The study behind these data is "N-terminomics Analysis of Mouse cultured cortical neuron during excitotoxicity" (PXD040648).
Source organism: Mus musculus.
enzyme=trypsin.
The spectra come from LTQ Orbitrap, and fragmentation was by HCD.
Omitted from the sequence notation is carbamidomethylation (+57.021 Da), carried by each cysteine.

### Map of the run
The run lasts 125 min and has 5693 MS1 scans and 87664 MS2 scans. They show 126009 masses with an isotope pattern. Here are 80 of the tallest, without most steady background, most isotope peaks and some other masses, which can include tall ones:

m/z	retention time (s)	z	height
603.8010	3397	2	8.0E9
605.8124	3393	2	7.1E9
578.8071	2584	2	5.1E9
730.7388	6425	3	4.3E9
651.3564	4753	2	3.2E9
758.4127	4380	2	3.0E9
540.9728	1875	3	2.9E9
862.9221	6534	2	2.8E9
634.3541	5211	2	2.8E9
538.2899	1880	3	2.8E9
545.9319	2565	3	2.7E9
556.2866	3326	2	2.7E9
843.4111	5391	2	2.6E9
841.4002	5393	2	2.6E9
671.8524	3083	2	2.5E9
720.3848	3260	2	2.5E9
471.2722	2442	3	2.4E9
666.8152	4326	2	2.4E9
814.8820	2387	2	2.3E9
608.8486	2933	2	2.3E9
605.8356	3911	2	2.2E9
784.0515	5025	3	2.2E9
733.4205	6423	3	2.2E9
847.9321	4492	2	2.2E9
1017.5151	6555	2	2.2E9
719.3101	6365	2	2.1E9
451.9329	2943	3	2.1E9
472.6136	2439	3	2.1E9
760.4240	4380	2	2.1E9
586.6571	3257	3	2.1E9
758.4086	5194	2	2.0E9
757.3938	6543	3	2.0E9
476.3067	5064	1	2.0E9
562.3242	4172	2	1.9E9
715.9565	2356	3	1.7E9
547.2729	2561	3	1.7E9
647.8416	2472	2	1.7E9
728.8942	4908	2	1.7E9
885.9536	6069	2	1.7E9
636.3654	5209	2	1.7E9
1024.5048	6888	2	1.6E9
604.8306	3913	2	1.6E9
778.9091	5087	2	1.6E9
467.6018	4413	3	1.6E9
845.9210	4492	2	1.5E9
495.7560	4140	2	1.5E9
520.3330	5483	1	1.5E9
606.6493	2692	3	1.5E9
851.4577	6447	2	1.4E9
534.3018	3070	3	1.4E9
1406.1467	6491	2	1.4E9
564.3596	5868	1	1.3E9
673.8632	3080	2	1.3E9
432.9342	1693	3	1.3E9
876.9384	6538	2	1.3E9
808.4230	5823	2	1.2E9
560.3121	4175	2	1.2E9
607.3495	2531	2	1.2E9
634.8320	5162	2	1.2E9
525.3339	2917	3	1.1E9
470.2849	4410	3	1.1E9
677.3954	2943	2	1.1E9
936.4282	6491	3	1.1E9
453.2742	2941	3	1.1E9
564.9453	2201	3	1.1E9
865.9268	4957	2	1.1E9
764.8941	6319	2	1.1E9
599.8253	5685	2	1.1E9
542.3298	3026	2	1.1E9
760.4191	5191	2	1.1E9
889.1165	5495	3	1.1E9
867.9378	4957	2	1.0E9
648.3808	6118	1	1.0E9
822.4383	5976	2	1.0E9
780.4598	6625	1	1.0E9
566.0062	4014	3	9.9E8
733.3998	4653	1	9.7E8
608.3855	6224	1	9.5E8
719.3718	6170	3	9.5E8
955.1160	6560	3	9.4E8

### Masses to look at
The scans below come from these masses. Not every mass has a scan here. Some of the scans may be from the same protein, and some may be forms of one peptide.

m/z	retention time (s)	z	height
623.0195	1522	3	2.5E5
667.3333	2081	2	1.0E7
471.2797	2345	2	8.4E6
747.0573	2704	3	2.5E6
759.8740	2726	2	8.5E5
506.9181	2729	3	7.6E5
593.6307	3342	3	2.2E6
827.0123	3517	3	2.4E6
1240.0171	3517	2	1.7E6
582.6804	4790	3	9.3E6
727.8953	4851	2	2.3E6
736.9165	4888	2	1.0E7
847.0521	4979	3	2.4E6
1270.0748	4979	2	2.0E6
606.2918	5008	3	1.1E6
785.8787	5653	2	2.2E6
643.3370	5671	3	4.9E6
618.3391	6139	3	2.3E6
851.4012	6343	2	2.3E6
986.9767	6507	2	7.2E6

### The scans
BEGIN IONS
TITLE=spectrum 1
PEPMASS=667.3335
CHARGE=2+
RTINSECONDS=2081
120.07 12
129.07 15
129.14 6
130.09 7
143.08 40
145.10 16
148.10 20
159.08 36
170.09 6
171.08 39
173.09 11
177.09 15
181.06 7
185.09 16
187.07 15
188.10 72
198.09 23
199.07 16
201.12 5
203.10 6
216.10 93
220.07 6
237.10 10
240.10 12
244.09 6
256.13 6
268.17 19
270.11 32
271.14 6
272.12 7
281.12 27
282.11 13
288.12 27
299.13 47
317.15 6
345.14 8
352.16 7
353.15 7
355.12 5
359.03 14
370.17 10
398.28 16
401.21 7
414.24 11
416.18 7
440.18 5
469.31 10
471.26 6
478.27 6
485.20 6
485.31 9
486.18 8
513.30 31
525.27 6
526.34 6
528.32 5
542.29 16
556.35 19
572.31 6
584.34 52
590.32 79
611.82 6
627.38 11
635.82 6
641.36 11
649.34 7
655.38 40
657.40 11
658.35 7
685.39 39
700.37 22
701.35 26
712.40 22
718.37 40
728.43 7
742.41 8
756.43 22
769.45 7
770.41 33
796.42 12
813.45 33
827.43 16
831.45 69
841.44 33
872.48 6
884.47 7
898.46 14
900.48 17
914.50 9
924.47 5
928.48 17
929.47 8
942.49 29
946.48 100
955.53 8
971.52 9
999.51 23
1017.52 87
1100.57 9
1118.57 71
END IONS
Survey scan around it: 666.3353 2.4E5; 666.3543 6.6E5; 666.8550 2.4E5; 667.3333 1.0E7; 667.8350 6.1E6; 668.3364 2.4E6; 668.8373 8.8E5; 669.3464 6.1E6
Putative peptide: NTTADLQK[Dimethyl]AGEGT - 0.90
Source protein: Hepatoma-derived growth factor-related protein 3 (Hdgfl3, Q9JMG7)
Peaks accounted for: y_9 = 946.48, b_2 = 216.10, y_10 = 1017.52, y_6 = 590.32, a_2 = 188.10, y_11 = 1118.57, y_8 = 831.45, b_3-H2O = 299.13, y_7 = 718.37, y_2-H2O = 159.08, y_8-H2O = 813.45, int(DLQK[Dimethyl]) = 513.30, y_3-H2O = 288.12, y_7-NH3 = 701.35, y_10-H2O = 999.51, b_2-H2O = 198.09, y_7-H2O = 700.37, b_8 = 900.48, y_9-H2O = 928.48, b_2-NH3 = 199.07, int(LQK[Dimethyl]) = 398.28, int(TT-H2O) = 185.09, int(TA-CO) = 145.10, y_2 = 177.09, int(AG) = 129.07, int(AD) = 187.07, y_1 = 120.07, int(K[Dimethyl]AGE) = 414.24, int(TA) = 173.09, b_4-H2O = 370.17, int(LQK[Dimethyl]A) = 469.31, y_11-H2O = 1100.57, b_9 = 971.52, y_4-H2O = 345.14, b_5-NH3 = 486.18, int(TADL) = 401.21, y_5-H2O = 416.18, y_6-H2O = 572.31, b_5-H2O = 485.20, int(TT) = 203.10, int(GEG) = 244.09, b_3 = 317.15

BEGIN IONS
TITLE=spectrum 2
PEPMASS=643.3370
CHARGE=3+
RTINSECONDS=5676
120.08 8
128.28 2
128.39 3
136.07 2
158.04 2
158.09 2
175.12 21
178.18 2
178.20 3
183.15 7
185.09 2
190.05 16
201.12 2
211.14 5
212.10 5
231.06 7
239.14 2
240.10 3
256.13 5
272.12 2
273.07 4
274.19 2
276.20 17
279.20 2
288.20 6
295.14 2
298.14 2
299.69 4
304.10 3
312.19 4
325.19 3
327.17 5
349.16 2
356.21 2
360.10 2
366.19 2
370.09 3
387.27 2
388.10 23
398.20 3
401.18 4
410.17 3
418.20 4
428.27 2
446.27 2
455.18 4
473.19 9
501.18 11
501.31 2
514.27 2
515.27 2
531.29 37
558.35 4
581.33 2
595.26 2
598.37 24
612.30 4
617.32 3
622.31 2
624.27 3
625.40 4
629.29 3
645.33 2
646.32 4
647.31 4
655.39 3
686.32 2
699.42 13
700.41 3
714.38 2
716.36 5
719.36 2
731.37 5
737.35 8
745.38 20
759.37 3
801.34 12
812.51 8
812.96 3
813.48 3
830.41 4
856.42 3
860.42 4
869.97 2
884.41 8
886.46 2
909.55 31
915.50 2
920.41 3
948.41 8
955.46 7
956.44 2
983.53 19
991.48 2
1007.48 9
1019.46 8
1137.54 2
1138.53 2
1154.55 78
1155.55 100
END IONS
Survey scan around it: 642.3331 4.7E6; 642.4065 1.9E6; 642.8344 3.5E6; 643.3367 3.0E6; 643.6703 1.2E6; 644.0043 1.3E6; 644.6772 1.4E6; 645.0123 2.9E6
Putative peptide: M[Oxidation]NPEK[Butyryl]DFAPLTPNIVR - 0.90
Source protein: Protein VAC14 homolog (Vac14, Q80WQ2)
Peaks accounted for: y_8 = 909.55, y_5 = 598.37, y_1 = 175.12, y_6 = 699.42, b_6 = 801.34, y_7 = 812.51, b_7-CH4SO = 884.41, b_6-CH4SO = 737.35, immonium F = 120.08, b_8 = 1019.46, b_7 = 948.41, b_8-CH4SO = 955.46, b_6(2+) = 401.18, y_5(2+) = 299.69, int(PLT) = 312.19, int(PNI) = 325.19, y_5-NH3 = 581.33, y_4 = 501.31, y_1-NH3 = 158.09, y_3 = 387.27, b_5 = 686.32, y_8-H2O(2+) = 446.27, y_2 = 274.19

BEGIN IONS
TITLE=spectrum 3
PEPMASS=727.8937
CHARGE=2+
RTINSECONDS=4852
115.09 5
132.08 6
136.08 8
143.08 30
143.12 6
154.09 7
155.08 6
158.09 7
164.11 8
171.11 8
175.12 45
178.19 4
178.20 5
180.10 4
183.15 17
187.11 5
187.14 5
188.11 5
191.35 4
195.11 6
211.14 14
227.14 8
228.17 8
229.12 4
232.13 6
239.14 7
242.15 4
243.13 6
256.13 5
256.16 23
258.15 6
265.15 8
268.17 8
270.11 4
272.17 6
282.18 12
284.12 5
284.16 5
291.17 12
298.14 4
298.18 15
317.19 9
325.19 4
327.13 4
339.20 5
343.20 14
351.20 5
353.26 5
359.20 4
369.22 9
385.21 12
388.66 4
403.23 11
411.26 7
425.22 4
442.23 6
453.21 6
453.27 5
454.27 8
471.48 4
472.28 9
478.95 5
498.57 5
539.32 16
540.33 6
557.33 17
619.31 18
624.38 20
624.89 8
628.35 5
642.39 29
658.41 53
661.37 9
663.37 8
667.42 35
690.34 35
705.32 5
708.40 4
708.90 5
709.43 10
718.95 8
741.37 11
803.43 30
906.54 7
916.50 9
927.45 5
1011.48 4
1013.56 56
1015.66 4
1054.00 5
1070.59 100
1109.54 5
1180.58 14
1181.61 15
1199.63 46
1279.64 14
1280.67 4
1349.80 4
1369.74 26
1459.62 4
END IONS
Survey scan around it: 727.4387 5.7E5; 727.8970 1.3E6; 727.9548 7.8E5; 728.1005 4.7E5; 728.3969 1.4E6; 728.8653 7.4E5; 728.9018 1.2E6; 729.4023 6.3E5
Putative peptide: unknown

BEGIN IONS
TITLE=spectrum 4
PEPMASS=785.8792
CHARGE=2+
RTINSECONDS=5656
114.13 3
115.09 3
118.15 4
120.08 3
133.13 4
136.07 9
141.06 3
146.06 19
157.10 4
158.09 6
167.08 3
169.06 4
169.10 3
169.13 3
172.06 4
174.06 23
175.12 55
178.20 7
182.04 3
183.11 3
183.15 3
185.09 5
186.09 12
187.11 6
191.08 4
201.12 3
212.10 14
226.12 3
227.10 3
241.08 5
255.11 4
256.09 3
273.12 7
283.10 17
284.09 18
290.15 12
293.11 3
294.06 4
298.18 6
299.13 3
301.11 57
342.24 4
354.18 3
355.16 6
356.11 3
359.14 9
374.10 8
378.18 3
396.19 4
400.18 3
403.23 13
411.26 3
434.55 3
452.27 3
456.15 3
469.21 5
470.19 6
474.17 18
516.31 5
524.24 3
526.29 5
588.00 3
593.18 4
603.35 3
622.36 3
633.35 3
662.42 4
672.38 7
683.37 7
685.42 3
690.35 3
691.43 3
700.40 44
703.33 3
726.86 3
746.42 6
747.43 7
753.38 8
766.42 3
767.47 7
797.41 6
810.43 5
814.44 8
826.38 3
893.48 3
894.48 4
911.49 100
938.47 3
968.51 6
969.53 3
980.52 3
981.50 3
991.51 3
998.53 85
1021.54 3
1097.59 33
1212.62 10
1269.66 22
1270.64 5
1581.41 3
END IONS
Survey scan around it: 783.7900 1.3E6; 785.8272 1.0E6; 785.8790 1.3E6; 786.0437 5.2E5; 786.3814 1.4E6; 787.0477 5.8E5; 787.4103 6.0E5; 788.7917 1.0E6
Putative peptide: [Acetyl]-MQGDVSPNPSLIDR - 0.99
Source protein: Transmembrane protein 209 (Tmem209, Q8BRG8)
Peaks accounted for: y_8 = 911.49, y_9 = 998.53, int(QGD) = 301.11, y_1 = 175.12, y_6 = 700.40, y_10 = 1097.59, b_1 = 174.06, y_12 = 1269.66, a_1 = 146.06, b_4 = 474.17, int(PN) = 212.10, y_3 = 403.23, y_2 = 290.15, int(QG) = 186.09, y_11 = 1212.62, b_3 = 359.14, y_7 = 814.44, y_6-NH3 = 683.37, y_2-NH3 = 273.12, y_7-NH3 = 797.41, y_1-NH3 = 158.09, int(VS) = 187.11, int(PSL) = 298.18, y_4 = 516.31, int(PSLID) = 526.29, int(SP) = 185.09, int(SP-CO) = 157.10, int(SPNP) = 396.19, int(PNPSLI) = 622.36, y_5 = 603.35, int(QGDV) = 400.18, y_9-NH3 = 981.50, y_9-H2O = 980.52, int(VS-H2O) = 169.10, int(SL) = 201.12, int(PSLI) = 411.26, y_13-H2O(2+) = 690.35, y_8-H2O = 893.48, int(SP-H2O) = 167.08, b_4-H2O = 456.15

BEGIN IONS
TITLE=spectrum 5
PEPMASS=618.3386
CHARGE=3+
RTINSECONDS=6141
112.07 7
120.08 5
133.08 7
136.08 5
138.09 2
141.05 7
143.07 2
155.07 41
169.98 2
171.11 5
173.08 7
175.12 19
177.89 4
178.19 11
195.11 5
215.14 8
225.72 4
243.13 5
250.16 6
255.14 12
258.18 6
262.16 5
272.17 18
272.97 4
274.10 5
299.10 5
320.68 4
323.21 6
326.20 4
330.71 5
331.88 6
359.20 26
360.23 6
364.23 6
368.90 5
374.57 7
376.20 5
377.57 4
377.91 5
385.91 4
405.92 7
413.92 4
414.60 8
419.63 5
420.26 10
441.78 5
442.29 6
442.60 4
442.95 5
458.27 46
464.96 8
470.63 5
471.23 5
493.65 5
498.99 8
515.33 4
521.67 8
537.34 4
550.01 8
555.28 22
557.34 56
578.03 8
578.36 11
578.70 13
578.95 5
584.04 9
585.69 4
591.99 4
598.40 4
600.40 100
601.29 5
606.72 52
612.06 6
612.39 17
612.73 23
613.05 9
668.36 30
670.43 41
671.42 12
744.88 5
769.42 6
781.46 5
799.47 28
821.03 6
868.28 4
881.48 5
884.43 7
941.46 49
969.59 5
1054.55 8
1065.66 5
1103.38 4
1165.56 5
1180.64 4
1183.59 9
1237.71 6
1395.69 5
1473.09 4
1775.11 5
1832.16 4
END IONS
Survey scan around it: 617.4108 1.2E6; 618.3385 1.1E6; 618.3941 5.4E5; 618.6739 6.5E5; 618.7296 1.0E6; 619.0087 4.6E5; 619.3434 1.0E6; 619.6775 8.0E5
Putative peptide: [Dimethyl]-TPQEAITDGLEIVVSPR - 0.90
Source protein: E3 ubiquitin-protein ligase RING2 (Rnf2, Q9CQJ4)
Peaks accounted for: y_5 = 557.34, b_9 = 941.46, y_4 = 458.27, y_6 = 670.43, b_6 = 668.36, y_7 = 799.47, y_3 = 359.20, b_5 = 555.28, y_1 = 175.12, y_2 = 272.17, y_2-NH3 = 255.14, b_11 = 1183.59, b_10 = 1054.55, b_8 = 884.43, b_7 = 769.42, y_7-H2O = 781.46, int(TDG) = 274.10, b_11-H2O = 1165.56, y_9 = 969.59

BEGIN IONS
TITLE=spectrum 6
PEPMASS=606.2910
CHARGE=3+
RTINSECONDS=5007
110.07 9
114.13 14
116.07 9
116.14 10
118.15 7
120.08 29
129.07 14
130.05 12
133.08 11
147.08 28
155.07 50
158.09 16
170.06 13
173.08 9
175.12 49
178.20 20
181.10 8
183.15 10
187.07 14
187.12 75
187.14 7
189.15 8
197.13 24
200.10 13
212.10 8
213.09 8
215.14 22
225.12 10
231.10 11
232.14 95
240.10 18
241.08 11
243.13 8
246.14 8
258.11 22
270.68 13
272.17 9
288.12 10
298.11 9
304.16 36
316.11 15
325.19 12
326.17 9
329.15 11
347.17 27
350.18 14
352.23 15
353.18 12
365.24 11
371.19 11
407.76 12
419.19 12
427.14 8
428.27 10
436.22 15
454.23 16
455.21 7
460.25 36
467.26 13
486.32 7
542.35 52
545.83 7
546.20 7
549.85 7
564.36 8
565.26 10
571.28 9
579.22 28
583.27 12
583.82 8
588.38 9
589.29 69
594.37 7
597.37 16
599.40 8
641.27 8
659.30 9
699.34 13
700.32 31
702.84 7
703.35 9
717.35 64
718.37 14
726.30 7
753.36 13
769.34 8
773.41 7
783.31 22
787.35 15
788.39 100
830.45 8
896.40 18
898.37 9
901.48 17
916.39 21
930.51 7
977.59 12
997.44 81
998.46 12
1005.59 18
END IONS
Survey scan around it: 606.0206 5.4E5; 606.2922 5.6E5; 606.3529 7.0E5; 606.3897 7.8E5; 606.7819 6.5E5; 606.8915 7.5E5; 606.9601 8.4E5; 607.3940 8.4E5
Putative peptide: EQLTEGEEIAQEIDGR - 0.99
Source protein: Rho GTPase-activating protein 35 (Arhgap35, Q91YM2)
Peaks accounted for: y_7 = 788.39, y_2 = 232.14, y_5 = 589.29, y_6 = 717.35, y_1 = 175.12, y_4 = 460.25, y_6-NH3 = 700.32, y_3 = 347.17, b_2 = 258.11, b_8 = 916.39, b_2-H2O = 240.10, y_8 = 901.48, b_4-H2O = 454.23, y_1-NH3 = 158.09, int(EGE) = 316.11, b_7 = 787.35, y_6-H2O(2+) = 350.18, y_6-H2O = 699.34, b_3-H2O = 353.18, b_5-H2O = 583.27, b_2-NH3 = 241.08, b_3 = 371.19, int(AQE) = 329.15, int(TEG) = 288.12, y_5-H2O = 571.28, int(EGE-H2O) = 298.11, b_8-H2O = 898.37, b_6-NH3 = 641.27, b_7-H2O = 769.34, b_4-NH3 = 455.21

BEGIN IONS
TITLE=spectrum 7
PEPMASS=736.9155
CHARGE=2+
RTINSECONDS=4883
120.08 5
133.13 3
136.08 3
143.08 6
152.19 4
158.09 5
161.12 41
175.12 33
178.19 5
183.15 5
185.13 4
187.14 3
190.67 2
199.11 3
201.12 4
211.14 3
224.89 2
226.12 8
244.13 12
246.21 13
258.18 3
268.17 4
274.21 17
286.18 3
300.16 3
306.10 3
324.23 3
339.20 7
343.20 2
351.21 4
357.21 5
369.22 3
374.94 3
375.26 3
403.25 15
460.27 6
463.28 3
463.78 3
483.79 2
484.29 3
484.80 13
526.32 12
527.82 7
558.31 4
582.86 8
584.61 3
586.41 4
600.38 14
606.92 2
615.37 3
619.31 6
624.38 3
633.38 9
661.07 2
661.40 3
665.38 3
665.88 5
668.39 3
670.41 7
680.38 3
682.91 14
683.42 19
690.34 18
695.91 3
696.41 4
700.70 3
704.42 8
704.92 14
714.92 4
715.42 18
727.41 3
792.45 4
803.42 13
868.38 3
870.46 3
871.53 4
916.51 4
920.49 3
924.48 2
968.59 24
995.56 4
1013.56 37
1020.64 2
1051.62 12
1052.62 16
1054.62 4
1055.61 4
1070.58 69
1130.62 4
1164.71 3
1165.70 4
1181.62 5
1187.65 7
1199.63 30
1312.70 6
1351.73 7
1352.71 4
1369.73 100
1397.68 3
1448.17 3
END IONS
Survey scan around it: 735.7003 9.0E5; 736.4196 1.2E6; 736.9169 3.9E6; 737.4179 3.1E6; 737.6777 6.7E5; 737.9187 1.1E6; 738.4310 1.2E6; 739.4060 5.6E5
Putative peptide: [Dimethyl:2H(4)]-AGIEGPLLASEVER - 0.90
Source protein: Protein SON (Son, Q9QX47)
Peaks accounted for: y_13 = 1369.73, b_2 = 161.12, y_9 = 1013.56, y_1 = 175.12, y_11 = 1199.63, y_6 = 690.34, b_3 = 274.21, b_4 = 403.25, y_7 = 803.42, a_3 = 246.21, b_7 = 670.41, y_13-H2O = 1351.73, b_5 = 460.27, y_12 = 1312.70, y_5 = 619.31, y_11-H2O = 1181.62, y_1-NH3 = 158.09, int(GPL) = 268.17, y_8 = 916.51, y_9-H2O = 995.56, y_13-NH3 = 1352.71, int(LA) = 185.13, a_4 = 375.26, int(PLL) = 324.23, a_2 = 133.13

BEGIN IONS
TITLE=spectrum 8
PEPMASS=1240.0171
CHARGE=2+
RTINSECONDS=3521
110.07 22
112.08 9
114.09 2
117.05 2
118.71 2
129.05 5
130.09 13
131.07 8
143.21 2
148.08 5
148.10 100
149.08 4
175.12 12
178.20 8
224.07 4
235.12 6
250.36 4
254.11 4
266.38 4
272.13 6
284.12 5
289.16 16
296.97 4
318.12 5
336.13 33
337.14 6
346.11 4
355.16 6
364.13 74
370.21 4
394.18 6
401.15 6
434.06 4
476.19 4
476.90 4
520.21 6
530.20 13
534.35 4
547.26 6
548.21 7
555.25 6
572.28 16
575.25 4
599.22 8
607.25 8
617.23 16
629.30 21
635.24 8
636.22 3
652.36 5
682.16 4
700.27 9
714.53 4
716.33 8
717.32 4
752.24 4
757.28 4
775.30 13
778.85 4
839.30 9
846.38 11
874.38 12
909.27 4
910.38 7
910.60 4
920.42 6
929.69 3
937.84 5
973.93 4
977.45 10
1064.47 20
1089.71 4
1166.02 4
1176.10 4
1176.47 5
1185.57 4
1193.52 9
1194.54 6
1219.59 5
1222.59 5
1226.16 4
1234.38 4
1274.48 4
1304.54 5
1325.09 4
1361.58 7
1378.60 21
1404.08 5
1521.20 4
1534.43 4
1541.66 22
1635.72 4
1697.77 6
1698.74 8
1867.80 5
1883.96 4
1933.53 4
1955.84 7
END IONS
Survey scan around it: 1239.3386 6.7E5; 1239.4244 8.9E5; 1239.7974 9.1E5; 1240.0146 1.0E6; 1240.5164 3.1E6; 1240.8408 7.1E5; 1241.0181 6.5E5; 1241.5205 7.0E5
Putative peptide: [Gln->pyro-Glu]-QDHPSSM[Oxidation]GVYGQESGGFSGPGENR - 0.99
Source protein: RNA-binding protein EWS (Ewsr1, Q61545)
Peaks accounted for: b_3 = 364.13, a_3 = 336.13, y_15 = 1541.66, immonium H = 110.07, y_14 = 1378.60, y_6 = 629.30, y_11 = 1064.47, y_2 = 289.16, b_6-H2O = 617.23, y_5 = 572.28, b_5-H2O = 530.20, b_8-CH4SO = 775.30, y_1 = 175.12, b_9-CH4SO = 874.38, y_8-NH3 = 846.38, y_10 = 977.45, y_12 = 1193.52, b_8 = 839.30, b_6 = 635.24, y_7 = 716.33, a_6 = 607.25, y_14-NH3 = 1361.58, b_5 = 548.21, y_2-NH3 = 272.13, a_5 = 520.21, y_9 = 920.42, y_17 = 1697.77, int(HP) = 235.12, y_5-NH3 = 555.25, y_13-NH3 = 1304.54, int(PGE) = 284.12, b_3-H2O = 346.11, int(PSSM[Oxidation]GV) = 575.25

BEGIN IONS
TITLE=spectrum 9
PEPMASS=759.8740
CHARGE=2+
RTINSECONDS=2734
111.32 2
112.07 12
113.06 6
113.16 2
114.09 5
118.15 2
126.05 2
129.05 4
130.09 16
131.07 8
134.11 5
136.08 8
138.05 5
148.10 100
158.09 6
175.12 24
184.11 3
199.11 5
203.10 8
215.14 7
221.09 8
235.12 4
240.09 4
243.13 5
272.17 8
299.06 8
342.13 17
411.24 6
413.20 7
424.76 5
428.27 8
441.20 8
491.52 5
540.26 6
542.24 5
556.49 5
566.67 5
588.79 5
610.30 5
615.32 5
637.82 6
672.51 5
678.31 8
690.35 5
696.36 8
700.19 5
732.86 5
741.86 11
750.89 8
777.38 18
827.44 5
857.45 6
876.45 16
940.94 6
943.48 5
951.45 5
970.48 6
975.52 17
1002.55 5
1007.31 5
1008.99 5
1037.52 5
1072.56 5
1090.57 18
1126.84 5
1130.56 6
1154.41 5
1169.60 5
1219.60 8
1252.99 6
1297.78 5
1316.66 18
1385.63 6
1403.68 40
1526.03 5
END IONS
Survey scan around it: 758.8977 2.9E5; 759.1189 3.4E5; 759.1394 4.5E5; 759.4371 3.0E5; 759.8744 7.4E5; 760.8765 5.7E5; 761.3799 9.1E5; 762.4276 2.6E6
Putative peptide: [Dimethyl]-SSPEDVVVTNSSNR - 0.90
Source protein: Ankyrin-2 (Ank2, Q8C8R3)
Peaks accounted for: y_13 = 1403.68, y_1 = 175.12, y_7 = 777.38, y_10 = 1090.57, y_12 = 1316.66, int(PED) = 342.13, y_9 = 975.52, y_8 = 876.45, y_11 = 1219.60, b_2 = 203.10, int(PEDV) = 441.20, y_6 = 678.31, y_1-NH3 = 158.09, y_11(2+) = 610.30, y_10-H2O = 1072.56

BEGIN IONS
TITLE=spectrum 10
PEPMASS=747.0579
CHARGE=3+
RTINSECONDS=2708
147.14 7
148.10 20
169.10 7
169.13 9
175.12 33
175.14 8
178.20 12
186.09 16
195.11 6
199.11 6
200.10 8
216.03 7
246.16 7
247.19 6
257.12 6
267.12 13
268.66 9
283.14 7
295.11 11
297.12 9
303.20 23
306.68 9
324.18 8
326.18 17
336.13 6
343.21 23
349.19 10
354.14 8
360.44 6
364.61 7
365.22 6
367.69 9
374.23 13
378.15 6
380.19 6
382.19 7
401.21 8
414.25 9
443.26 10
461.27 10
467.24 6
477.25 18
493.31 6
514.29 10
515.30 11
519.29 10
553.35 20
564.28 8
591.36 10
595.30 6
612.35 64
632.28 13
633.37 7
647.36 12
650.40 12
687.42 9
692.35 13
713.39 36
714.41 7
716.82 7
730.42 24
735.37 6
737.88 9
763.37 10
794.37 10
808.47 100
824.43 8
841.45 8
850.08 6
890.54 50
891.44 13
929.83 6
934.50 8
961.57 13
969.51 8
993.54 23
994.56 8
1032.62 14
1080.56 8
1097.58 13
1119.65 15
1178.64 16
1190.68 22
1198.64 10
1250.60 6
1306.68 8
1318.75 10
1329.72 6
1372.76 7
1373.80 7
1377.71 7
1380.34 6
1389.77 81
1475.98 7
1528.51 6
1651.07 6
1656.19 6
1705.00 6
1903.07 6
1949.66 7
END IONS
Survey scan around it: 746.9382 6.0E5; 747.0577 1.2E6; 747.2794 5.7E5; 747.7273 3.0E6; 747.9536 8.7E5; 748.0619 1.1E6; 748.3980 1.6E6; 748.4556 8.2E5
Putative peptide: [Dimethyl]-AAPPPGQSQAQGQGQPVPTAPAR - 0.90
Source protein: SWI/SNF-related matrix-associated actin-dependent regulator of chromatin subfamily D member 3 (Smarcd3, Q6P9Z1)
Peaks accounted for: y_8 = 808.47, y_6 = 612.35, y_1 = 175.12, y_10 = 993.54, y_3 = 343.21, int(PPPGQ) = 477.25, y_3-NH3 = 326.18, y_12 = 1178.64, b_7 = 647.36, y_5 = 515.30, int(PPPG) = 349.19, b_6 = 519.29, y_6(2+) = 306.68, y_4 = 414.25, int(PPPGQS) = 564.28, y_13 = 1306.68, y_14 = 1377.71, y_2 = 246.16, int(AQG) = 257.12, b_4 = 365.22, int(PPGQ) = 380.19

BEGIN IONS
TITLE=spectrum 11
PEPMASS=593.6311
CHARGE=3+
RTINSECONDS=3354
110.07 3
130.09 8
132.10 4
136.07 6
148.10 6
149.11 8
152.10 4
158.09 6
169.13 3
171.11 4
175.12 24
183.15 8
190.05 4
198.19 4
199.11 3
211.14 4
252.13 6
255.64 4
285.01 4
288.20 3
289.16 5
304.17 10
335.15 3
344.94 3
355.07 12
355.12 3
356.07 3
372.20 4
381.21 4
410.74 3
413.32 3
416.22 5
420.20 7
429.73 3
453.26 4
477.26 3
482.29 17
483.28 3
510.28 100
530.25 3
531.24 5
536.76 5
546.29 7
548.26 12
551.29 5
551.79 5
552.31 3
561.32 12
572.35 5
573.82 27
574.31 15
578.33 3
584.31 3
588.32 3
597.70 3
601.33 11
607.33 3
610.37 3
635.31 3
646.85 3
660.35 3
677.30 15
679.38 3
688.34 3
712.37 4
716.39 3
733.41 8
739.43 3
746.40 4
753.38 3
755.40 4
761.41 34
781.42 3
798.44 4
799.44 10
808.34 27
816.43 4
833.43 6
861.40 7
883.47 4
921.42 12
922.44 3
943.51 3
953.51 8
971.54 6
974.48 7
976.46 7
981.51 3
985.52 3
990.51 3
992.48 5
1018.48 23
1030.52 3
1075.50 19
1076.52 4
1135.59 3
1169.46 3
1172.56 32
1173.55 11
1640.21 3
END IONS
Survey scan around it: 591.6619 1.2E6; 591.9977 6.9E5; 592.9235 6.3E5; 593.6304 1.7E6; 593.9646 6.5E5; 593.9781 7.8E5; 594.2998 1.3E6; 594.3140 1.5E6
Putative peptide: [Dimethyl]-RGGPGGPPGPLMEQMGGR - 0.90
Source protein: RNA-binding protein EWS (Ewsr1, Q61545)
Peaks accounted for: b_6 = 510.28, b_9 = 761.41, y_11 = 1172.56, y_7 = 808.34, y_1 = 175.12, y_9 = 1018.48, y_10 = 1075.50, a_6 = 482.29, y_6 = 677.30, y_8 = 921.42, y_5 = 548.26, b_7(2+) = 304.17, a_9 = 733.41, int(PL-CO) = 183.15, y_4 = 420.20, y_1-NH3 = 158.09, int(GPP) = 252.13, b_11 = 971.54, y_5-NH3 = 531.24, y_3 = 289.16, b_9-H2O(2+) = 372.20, int(PL) = 211.14, b_9(2+) = 381.21, b_5 = 453.26, b_6(2+) = 255.64, b_7 = 607.33, y_12(2+) = 635.31, b_10(2+) = 429.73

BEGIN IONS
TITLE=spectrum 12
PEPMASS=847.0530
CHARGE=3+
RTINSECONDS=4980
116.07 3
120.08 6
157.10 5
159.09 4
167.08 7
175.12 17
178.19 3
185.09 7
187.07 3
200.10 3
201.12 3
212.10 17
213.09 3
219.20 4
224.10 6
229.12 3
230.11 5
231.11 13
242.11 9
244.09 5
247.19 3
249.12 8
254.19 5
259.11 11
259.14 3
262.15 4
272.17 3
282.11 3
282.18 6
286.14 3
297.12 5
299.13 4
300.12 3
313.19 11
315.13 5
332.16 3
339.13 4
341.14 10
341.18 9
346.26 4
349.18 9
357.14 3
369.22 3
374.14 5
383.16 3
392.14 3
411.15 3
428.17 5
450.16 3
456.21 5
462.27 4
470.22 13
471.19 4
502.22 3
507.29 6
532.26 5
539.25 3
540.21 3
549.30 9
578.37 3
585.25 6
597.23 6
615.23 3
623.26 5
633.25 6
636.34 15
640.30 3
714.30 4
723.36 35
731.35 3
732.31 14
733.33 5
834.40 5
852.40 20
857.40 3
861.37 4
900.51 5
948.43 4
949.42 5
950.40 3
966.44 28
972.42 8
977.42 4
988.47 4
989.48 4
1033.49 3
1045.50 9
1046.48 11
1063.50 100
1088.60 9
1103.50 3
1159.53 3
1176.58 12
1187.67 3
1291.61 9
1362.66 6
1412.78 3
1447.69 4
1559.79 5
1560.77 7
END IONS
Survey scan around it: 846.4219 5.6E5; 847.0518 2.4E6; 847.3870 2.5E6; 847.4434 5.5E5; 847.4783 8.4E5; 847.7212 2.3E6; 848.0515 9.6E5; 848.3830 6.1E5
Putative peptide: EFDPSGVESTQADLPNESSSLSSR - 0.99
Source protein: Ankyrin-2 (Ank2, Q8C8R3)
Peaks accounted for: y_10 = 1063.50, y_7 = 723.36, y_9 = 966.44, y_8 = 852.40, y_1 = 175.12, int(PN) = 212.10, y_6 = 636.34, b_7 = 732.31, int(PSGVE) = 470.22, y_11 = 1176.58, y_10-NH3 = 1046.48, b_2-H2O = 259.11, y_3 = 349.18, int(PSGV) = 341.18, y_5 = 549.30, y_10-H2O = 1045.50, y_12 = 1291.61, int(PSG) = 242.11, a_2 = 249.12, int(PS-H2O) = 167.08, int(PS) = 185.09, int(PSG-H2O) = 224.10, immonium F = 120.08, b_6 = 633.25, y_13 = 1362.66, y_9-NH3 = 949.42, int(GV) = 157.10, y_10(2+) = 532.26, b_3-H2O = 374.14, int(TQ) = 230.11, y_8-H2O = 834.40, int(NE) = 244.09, int(QAD) = 315.13, int(PNES) = 428.17, b_4-H2O = 471.19, b_8 = 861.37, y_9-H2O = 948.43, b_7-H2O = 714.30, y_4 = 462.27, y_2 = 262.15, b_3 = 392.14, int(GVE) = 286.14, int(AD) = 187.07, int(DPS-H2O) = 282.11, y_3-NH3 = 332.16, int(DP) = 213.09, int(VE) = 229.12, int(DPSG) = 357.14, int(DPS) = 300.12, b_6-H2O = 615.23, int(SL) = 201.12, int(QA) = 200.10

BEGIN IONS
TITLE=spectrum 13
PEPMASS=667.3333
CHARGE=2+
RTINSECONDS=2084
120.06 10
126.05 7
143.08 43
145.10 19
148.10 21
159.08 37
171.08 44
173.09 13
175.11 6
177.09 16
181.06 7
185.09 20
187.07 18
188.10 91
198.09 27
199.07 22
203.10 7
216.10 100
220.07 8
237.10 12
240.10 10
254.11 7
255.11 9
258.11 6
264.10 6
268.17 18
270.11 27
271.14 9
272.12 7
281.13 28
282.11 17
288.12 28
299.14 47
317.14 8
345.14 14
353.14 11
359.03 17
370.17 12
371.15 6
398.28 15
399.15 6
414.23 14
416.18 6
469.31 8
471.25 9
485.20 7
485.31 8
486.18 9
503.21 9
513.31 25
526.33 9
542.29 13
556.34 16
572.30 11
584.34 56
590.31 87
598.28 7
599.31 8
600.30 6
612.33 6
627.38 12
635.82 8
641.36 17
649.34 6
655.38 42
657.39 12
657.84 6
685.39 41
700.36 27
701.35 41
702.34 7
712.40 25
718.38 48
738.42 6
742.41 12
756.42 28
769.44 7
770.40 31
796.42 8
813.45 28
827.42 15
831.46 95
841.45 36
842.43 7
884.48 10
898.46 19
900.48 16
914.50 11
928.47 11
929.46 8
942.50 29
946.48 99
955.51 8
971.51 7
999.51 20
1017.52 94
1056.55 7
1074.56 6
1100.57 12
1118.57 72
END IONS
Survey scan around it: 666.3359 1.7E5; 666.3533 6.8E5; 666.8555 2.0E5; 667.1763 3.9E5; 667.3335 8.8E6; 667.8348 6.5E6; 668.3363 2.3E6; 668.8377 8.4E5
Same precursor as scan 1 and at about the same time. The peaks in common include scan 1's y_1, y_2, y_6, y_7, y_8, y_9, y_10 and y_11.
Putative peptide: NTTADLQK[Dimethyl]AGEGT - 0.90
Source protein: Hepatoma-derived growth factor-related protein 3 (Hdgfl3, Q9JMG7)
Peaks accounted for: b_2 = 216.10, y_9 = 946.48, y_8 = 831.46, y_10 = 1017.52, a_2 = 188.10, y_6 = 590.31, y_11 = 1118.57, y_7 = 718.38, b_3-H2O = 299.14, y_7-NH3 = 701.35, y_2-H2O = 159.08, y_3-H2O = 288.12, y_8-H2O = 813.45, b_2-H2O = 198.09, y_7-H2O = 700.36, b_2-NH3 = 199.07, y_10-H2O = 999.51, int(TT-H2O) = 185.09, int(TA-CO) = 145.10, int(AD) = 187.07, b_8 = 900.48, y_2 = 177.09, int(LQK[Dimethyl]) = 398.28, y_4-H2O = 345.14, int(K[Dimethyl]AGE) = 414.23, int(TA) = 173.09, y_11-H2O = 1100.57, b_4-H2O = 370.17, y_9-H2O = 928.47, y_6-H2O = 572.30, int(AGE-H2O) = 240.10, y_1 = 120.06, b_5 = 503.21, b_5-NH3 = 486.18, y_9-NH3 = 929.46, b_3 = 317.14, b_9 = 971.51, b_6-H2O = 598.28, b_5-H2O = 485.20, int(TT) = 203.10, y_5-H2O = 416.18, int(TT-CO) = 175.11, b_4-NH3 = 371.15, int(AGE) = 258.11

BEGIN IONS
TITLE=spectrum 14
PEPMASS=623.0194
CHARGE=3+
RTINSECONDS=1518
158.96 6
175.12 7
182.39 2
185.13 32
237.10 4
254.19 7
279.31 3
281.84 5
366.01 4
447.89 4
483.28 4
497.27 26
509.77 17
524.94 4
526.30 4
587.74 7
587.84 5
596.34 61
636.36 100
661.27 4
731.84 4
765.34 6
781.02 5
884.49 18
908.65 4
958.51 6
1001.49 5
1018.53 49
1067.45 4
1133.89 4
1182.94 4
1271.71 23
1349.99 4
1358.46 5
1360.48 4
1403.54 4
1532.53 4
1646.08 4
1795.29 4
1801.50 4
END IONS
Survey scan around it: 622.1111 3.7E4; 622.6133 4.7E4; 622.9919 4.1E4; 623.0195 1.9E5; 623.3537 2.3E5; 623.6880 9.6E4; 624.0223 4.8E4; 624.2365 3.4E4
Putative peptide: [Dimethyl]-APK[Dimethyl]QDPK[Dimethyl]PK[Dimethyl]FQEGER - 0.40
Source protein: Mortality factor 4-like protein 1 (Morf4l1, P60762), if the peptide is right
Peaks accounted for: y_10(2+) = 636.36, b_5 = 596.34, y_8 = 1018.53, int(PK[Dimethyl]QD) = 497.27, y_10 = 1271.71, y_14(2+) = 884.49, y_8(2+) = 509.77, y_1 = 175.12, int(PK[Dimethyl]) = 254.19, y_9(2+) = 587.84, y_4-NH3(2+) = 237.10

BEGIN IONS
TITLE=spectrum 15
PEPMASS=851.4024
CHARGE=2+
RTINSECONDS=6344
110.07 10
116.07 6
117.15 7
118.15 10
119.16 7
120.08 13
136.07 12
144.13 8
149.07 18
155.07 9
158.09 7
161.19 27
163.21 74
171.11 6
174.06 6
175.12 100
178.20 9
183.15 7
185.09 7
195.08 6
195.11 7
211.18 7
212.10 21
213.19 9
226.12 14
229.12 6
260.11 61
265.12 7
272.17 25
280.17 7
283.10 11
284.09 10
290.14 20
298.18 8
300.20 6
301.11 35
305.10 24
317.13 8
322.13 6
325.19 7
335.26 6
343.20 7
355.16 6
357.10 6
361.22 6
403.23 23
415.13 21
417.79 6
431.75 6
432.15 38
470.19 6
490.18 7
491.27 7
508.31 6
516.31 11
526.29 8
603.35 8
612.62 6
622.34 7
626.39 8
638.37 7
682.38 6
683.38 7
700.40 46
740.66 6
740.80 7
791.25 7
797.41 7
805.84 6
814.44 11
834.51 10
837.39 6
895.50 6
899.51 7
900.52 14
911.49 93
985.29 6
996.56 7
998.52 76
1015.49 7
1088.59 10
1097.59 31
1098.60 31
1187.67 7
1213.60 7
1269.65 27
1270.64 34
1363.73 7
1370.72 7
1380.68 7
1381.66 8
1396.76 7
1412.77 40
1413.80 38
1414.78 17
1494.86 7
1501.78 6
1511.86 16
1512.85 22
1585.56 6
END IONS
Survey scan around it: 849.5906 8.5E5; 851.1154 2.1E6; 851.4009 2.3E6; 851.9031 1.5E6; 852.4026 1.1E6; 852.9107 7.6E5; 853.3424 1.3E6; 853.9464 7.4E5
Against scan 4, the neutral mass is about 131.05 Da heavier. Recurring here: that scan's y_4, y_5, y_6, y_7, y_8, y_9, y_10 and y_12. Shifted by that mass: that scan's b_3 to 490.18 (b_4 here).
Putative peptide: [Acetyl]-MMQGDVSPNPSLIDR - 0.99
Source protein: Transmembrane protein 209 (Tmem209, Q8BRG8)
Peaks accounted for: y_1 = 175.12, y_8 = 911.49, y_9 = 998.52, y_6 = 700.40, int(MQGD) = 432.15, int(QGD) = 301.11, y_10 = 1097.59, y_10 13C = 1098.60, y_12 = 1269.65, b_2 = 305.10, y_3 = 403.23, y_2 = 290.14, y_4 = 516.31, y_7 = 814.44, int(MQG) = 317.13, int(PSLID) = 526.29, int(PSL) = 298.18, y_5 = 603.35, y_13-NH3 = 1380.68, y_7-NH3 = 797.41, int(PSL-H2O) = 280.17, y_1-NH3 = 158.09, y_6-NH3 = 683.38, b_4 = 490.18, b_1 = 174.06, y_6-H2O = 682.38

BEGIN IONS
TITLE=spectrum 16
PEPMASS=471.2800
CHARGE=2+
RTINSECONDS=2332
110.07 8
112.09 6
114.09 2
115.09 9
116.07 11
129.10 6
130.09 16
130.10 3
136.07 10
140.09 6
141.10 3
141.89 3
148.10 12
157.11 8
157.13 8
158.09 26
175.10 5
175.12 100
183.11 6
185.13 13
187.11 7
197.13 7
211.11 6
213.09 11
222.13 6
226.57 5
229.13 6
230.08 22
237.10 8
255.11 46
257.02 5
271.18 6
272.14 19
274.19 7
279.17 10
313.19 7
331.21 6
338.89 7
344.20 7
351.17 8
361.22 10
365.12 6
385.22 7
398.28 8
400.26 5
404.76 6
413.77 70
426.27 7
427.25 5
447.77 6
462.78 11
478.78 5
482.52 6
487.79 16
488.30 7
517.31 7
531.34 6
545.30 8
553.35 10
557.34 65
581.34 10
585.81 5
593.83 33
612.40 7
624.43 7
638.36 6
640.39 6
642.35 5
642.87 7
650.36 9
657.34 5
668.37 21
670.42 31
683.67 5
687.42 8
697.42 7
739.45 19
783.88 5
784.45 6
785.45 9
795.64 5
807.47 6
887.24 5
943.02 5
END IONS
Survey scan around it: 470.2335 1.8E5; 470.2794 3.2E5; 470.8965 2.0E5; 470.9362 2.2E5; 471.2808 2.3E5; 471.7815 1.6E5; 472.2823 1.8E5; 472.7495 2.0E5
Putative peptide: DRLPVSVR - 0.99
Source protein: Alanyl-tRNA editing protein Aarsd1 (Aarsd1, Q3THG9)
Peaks accounted for: y_1 = 175.12, y_7(2+) = 413.77, y_5 = 557.34, b_2-NH3 = 255.11, y_6 = 670.42, y_1-NH3 = 158.09, b_6 = 668.37, b_2 = 272.14, y_5(2+) = 279.17, y_3 = 361.22, a_5 = 553.35, b_5 = 581.34, b_6-H2O = 650.36, y_1-H2O = 157.11, b_3 = 385.22, int(PV) = 197.13, int(VS) = 187.11, y_2 = 274.19, y_3-NH3 = 344.20, y_7-H2O(2+) = 404.76, immonium R-NH3 = 112.09, y_4-NH3(2+) = 222.13

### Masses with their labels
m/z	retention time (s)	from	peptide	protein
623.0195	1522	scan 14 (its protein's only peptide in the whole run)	[Dimethyl]-APK[Dimethyl]QDPK[Dimethyl]PK[Dimethyl]FQEGER (only a guess)	Morf4l1, if the peptide is right (rests on one peptide)
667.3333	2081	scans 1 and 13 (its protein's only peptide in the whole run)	NTTADLQK[Dimethyl]AGEGT	Hdgfl3 (rests on one peptide)
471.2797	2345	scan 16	DRLPVSVR	Aarsd1
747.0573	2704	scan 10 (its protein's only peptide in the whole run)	[Dimethyl]-AAPPPGQSQAQGQGQPVPTAPAR	Smarcd3 (rests on one peptide)
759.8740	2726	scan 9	[Dimethyl]-SSPEDVVVTNSSNR	Ank2
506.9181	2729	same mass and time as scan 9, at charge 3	[Dimethyl]-SSPEDVVVTNSSNR	Ank2
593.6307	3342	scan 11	[Dimethyl]-RGGPGGPPGPLMEQMGGR	Ewsr1
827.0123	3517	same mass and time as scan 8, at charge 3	[Gln->pyro-Glu]-QDHPSSM[Oxidation]GVYGQESGGFSGPGENR	Ewsr1
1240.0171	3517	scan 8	[Gln->pyro-Glu]-QDHPSSM[Oxidation]GVYGQESGGFSGPGENR	Ewsr1
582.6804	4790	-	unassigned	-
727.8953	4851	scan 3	unassigned	-
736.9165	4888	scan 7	[Dimethyl:2H(4)]-AGIEGPLLASEVER	Son
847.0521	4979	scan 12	EFDPSGVESTQADLPNESSSLSSR	Ank2
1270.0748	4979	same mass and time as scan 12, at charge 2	EFDPSGVESTQADLPNESSSLSSR	Ank2
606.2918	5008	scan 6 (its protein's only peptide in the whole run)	EQLTEGEEIAQEIDGR	Arhgap35 (rests on one peptide)
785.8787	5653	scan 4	[Acetyl]-MQGDVSPNPSLIDR	Tmem209
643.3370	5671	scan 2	M[Oxidation]NPEK[Butyryl]DFAPLTPNIVR	Vac14
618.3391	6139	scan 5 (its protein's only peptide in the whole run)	[Dimethyl]-TPQEAITDGLEIVVSPR	Rnf2 (rests on one peptide)
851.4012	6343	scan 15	[Acetyl]-MMQGDVSPNPSLIDR	Tmem209
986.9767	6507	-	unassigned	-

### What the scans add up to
- Scans 4 and 15: 2 peptides of Transmembrane protein 209 (Tmem209, Q8BRG8). These scans cover residues 1-15 of its 561 residues.
- Scans 8 and 11: 2 peptides of RNA-binding protein EWS (Ewsr1, Q61545). These scans cover residues 269-292 and 614-631 of its 655 residues.
- Scans 9 and 12: 2 peptides of Ankyrin-2 (Ank2, Q8C8R3). These scans cover residues 2786-2809 and 2923-2936 of its 3898 residues.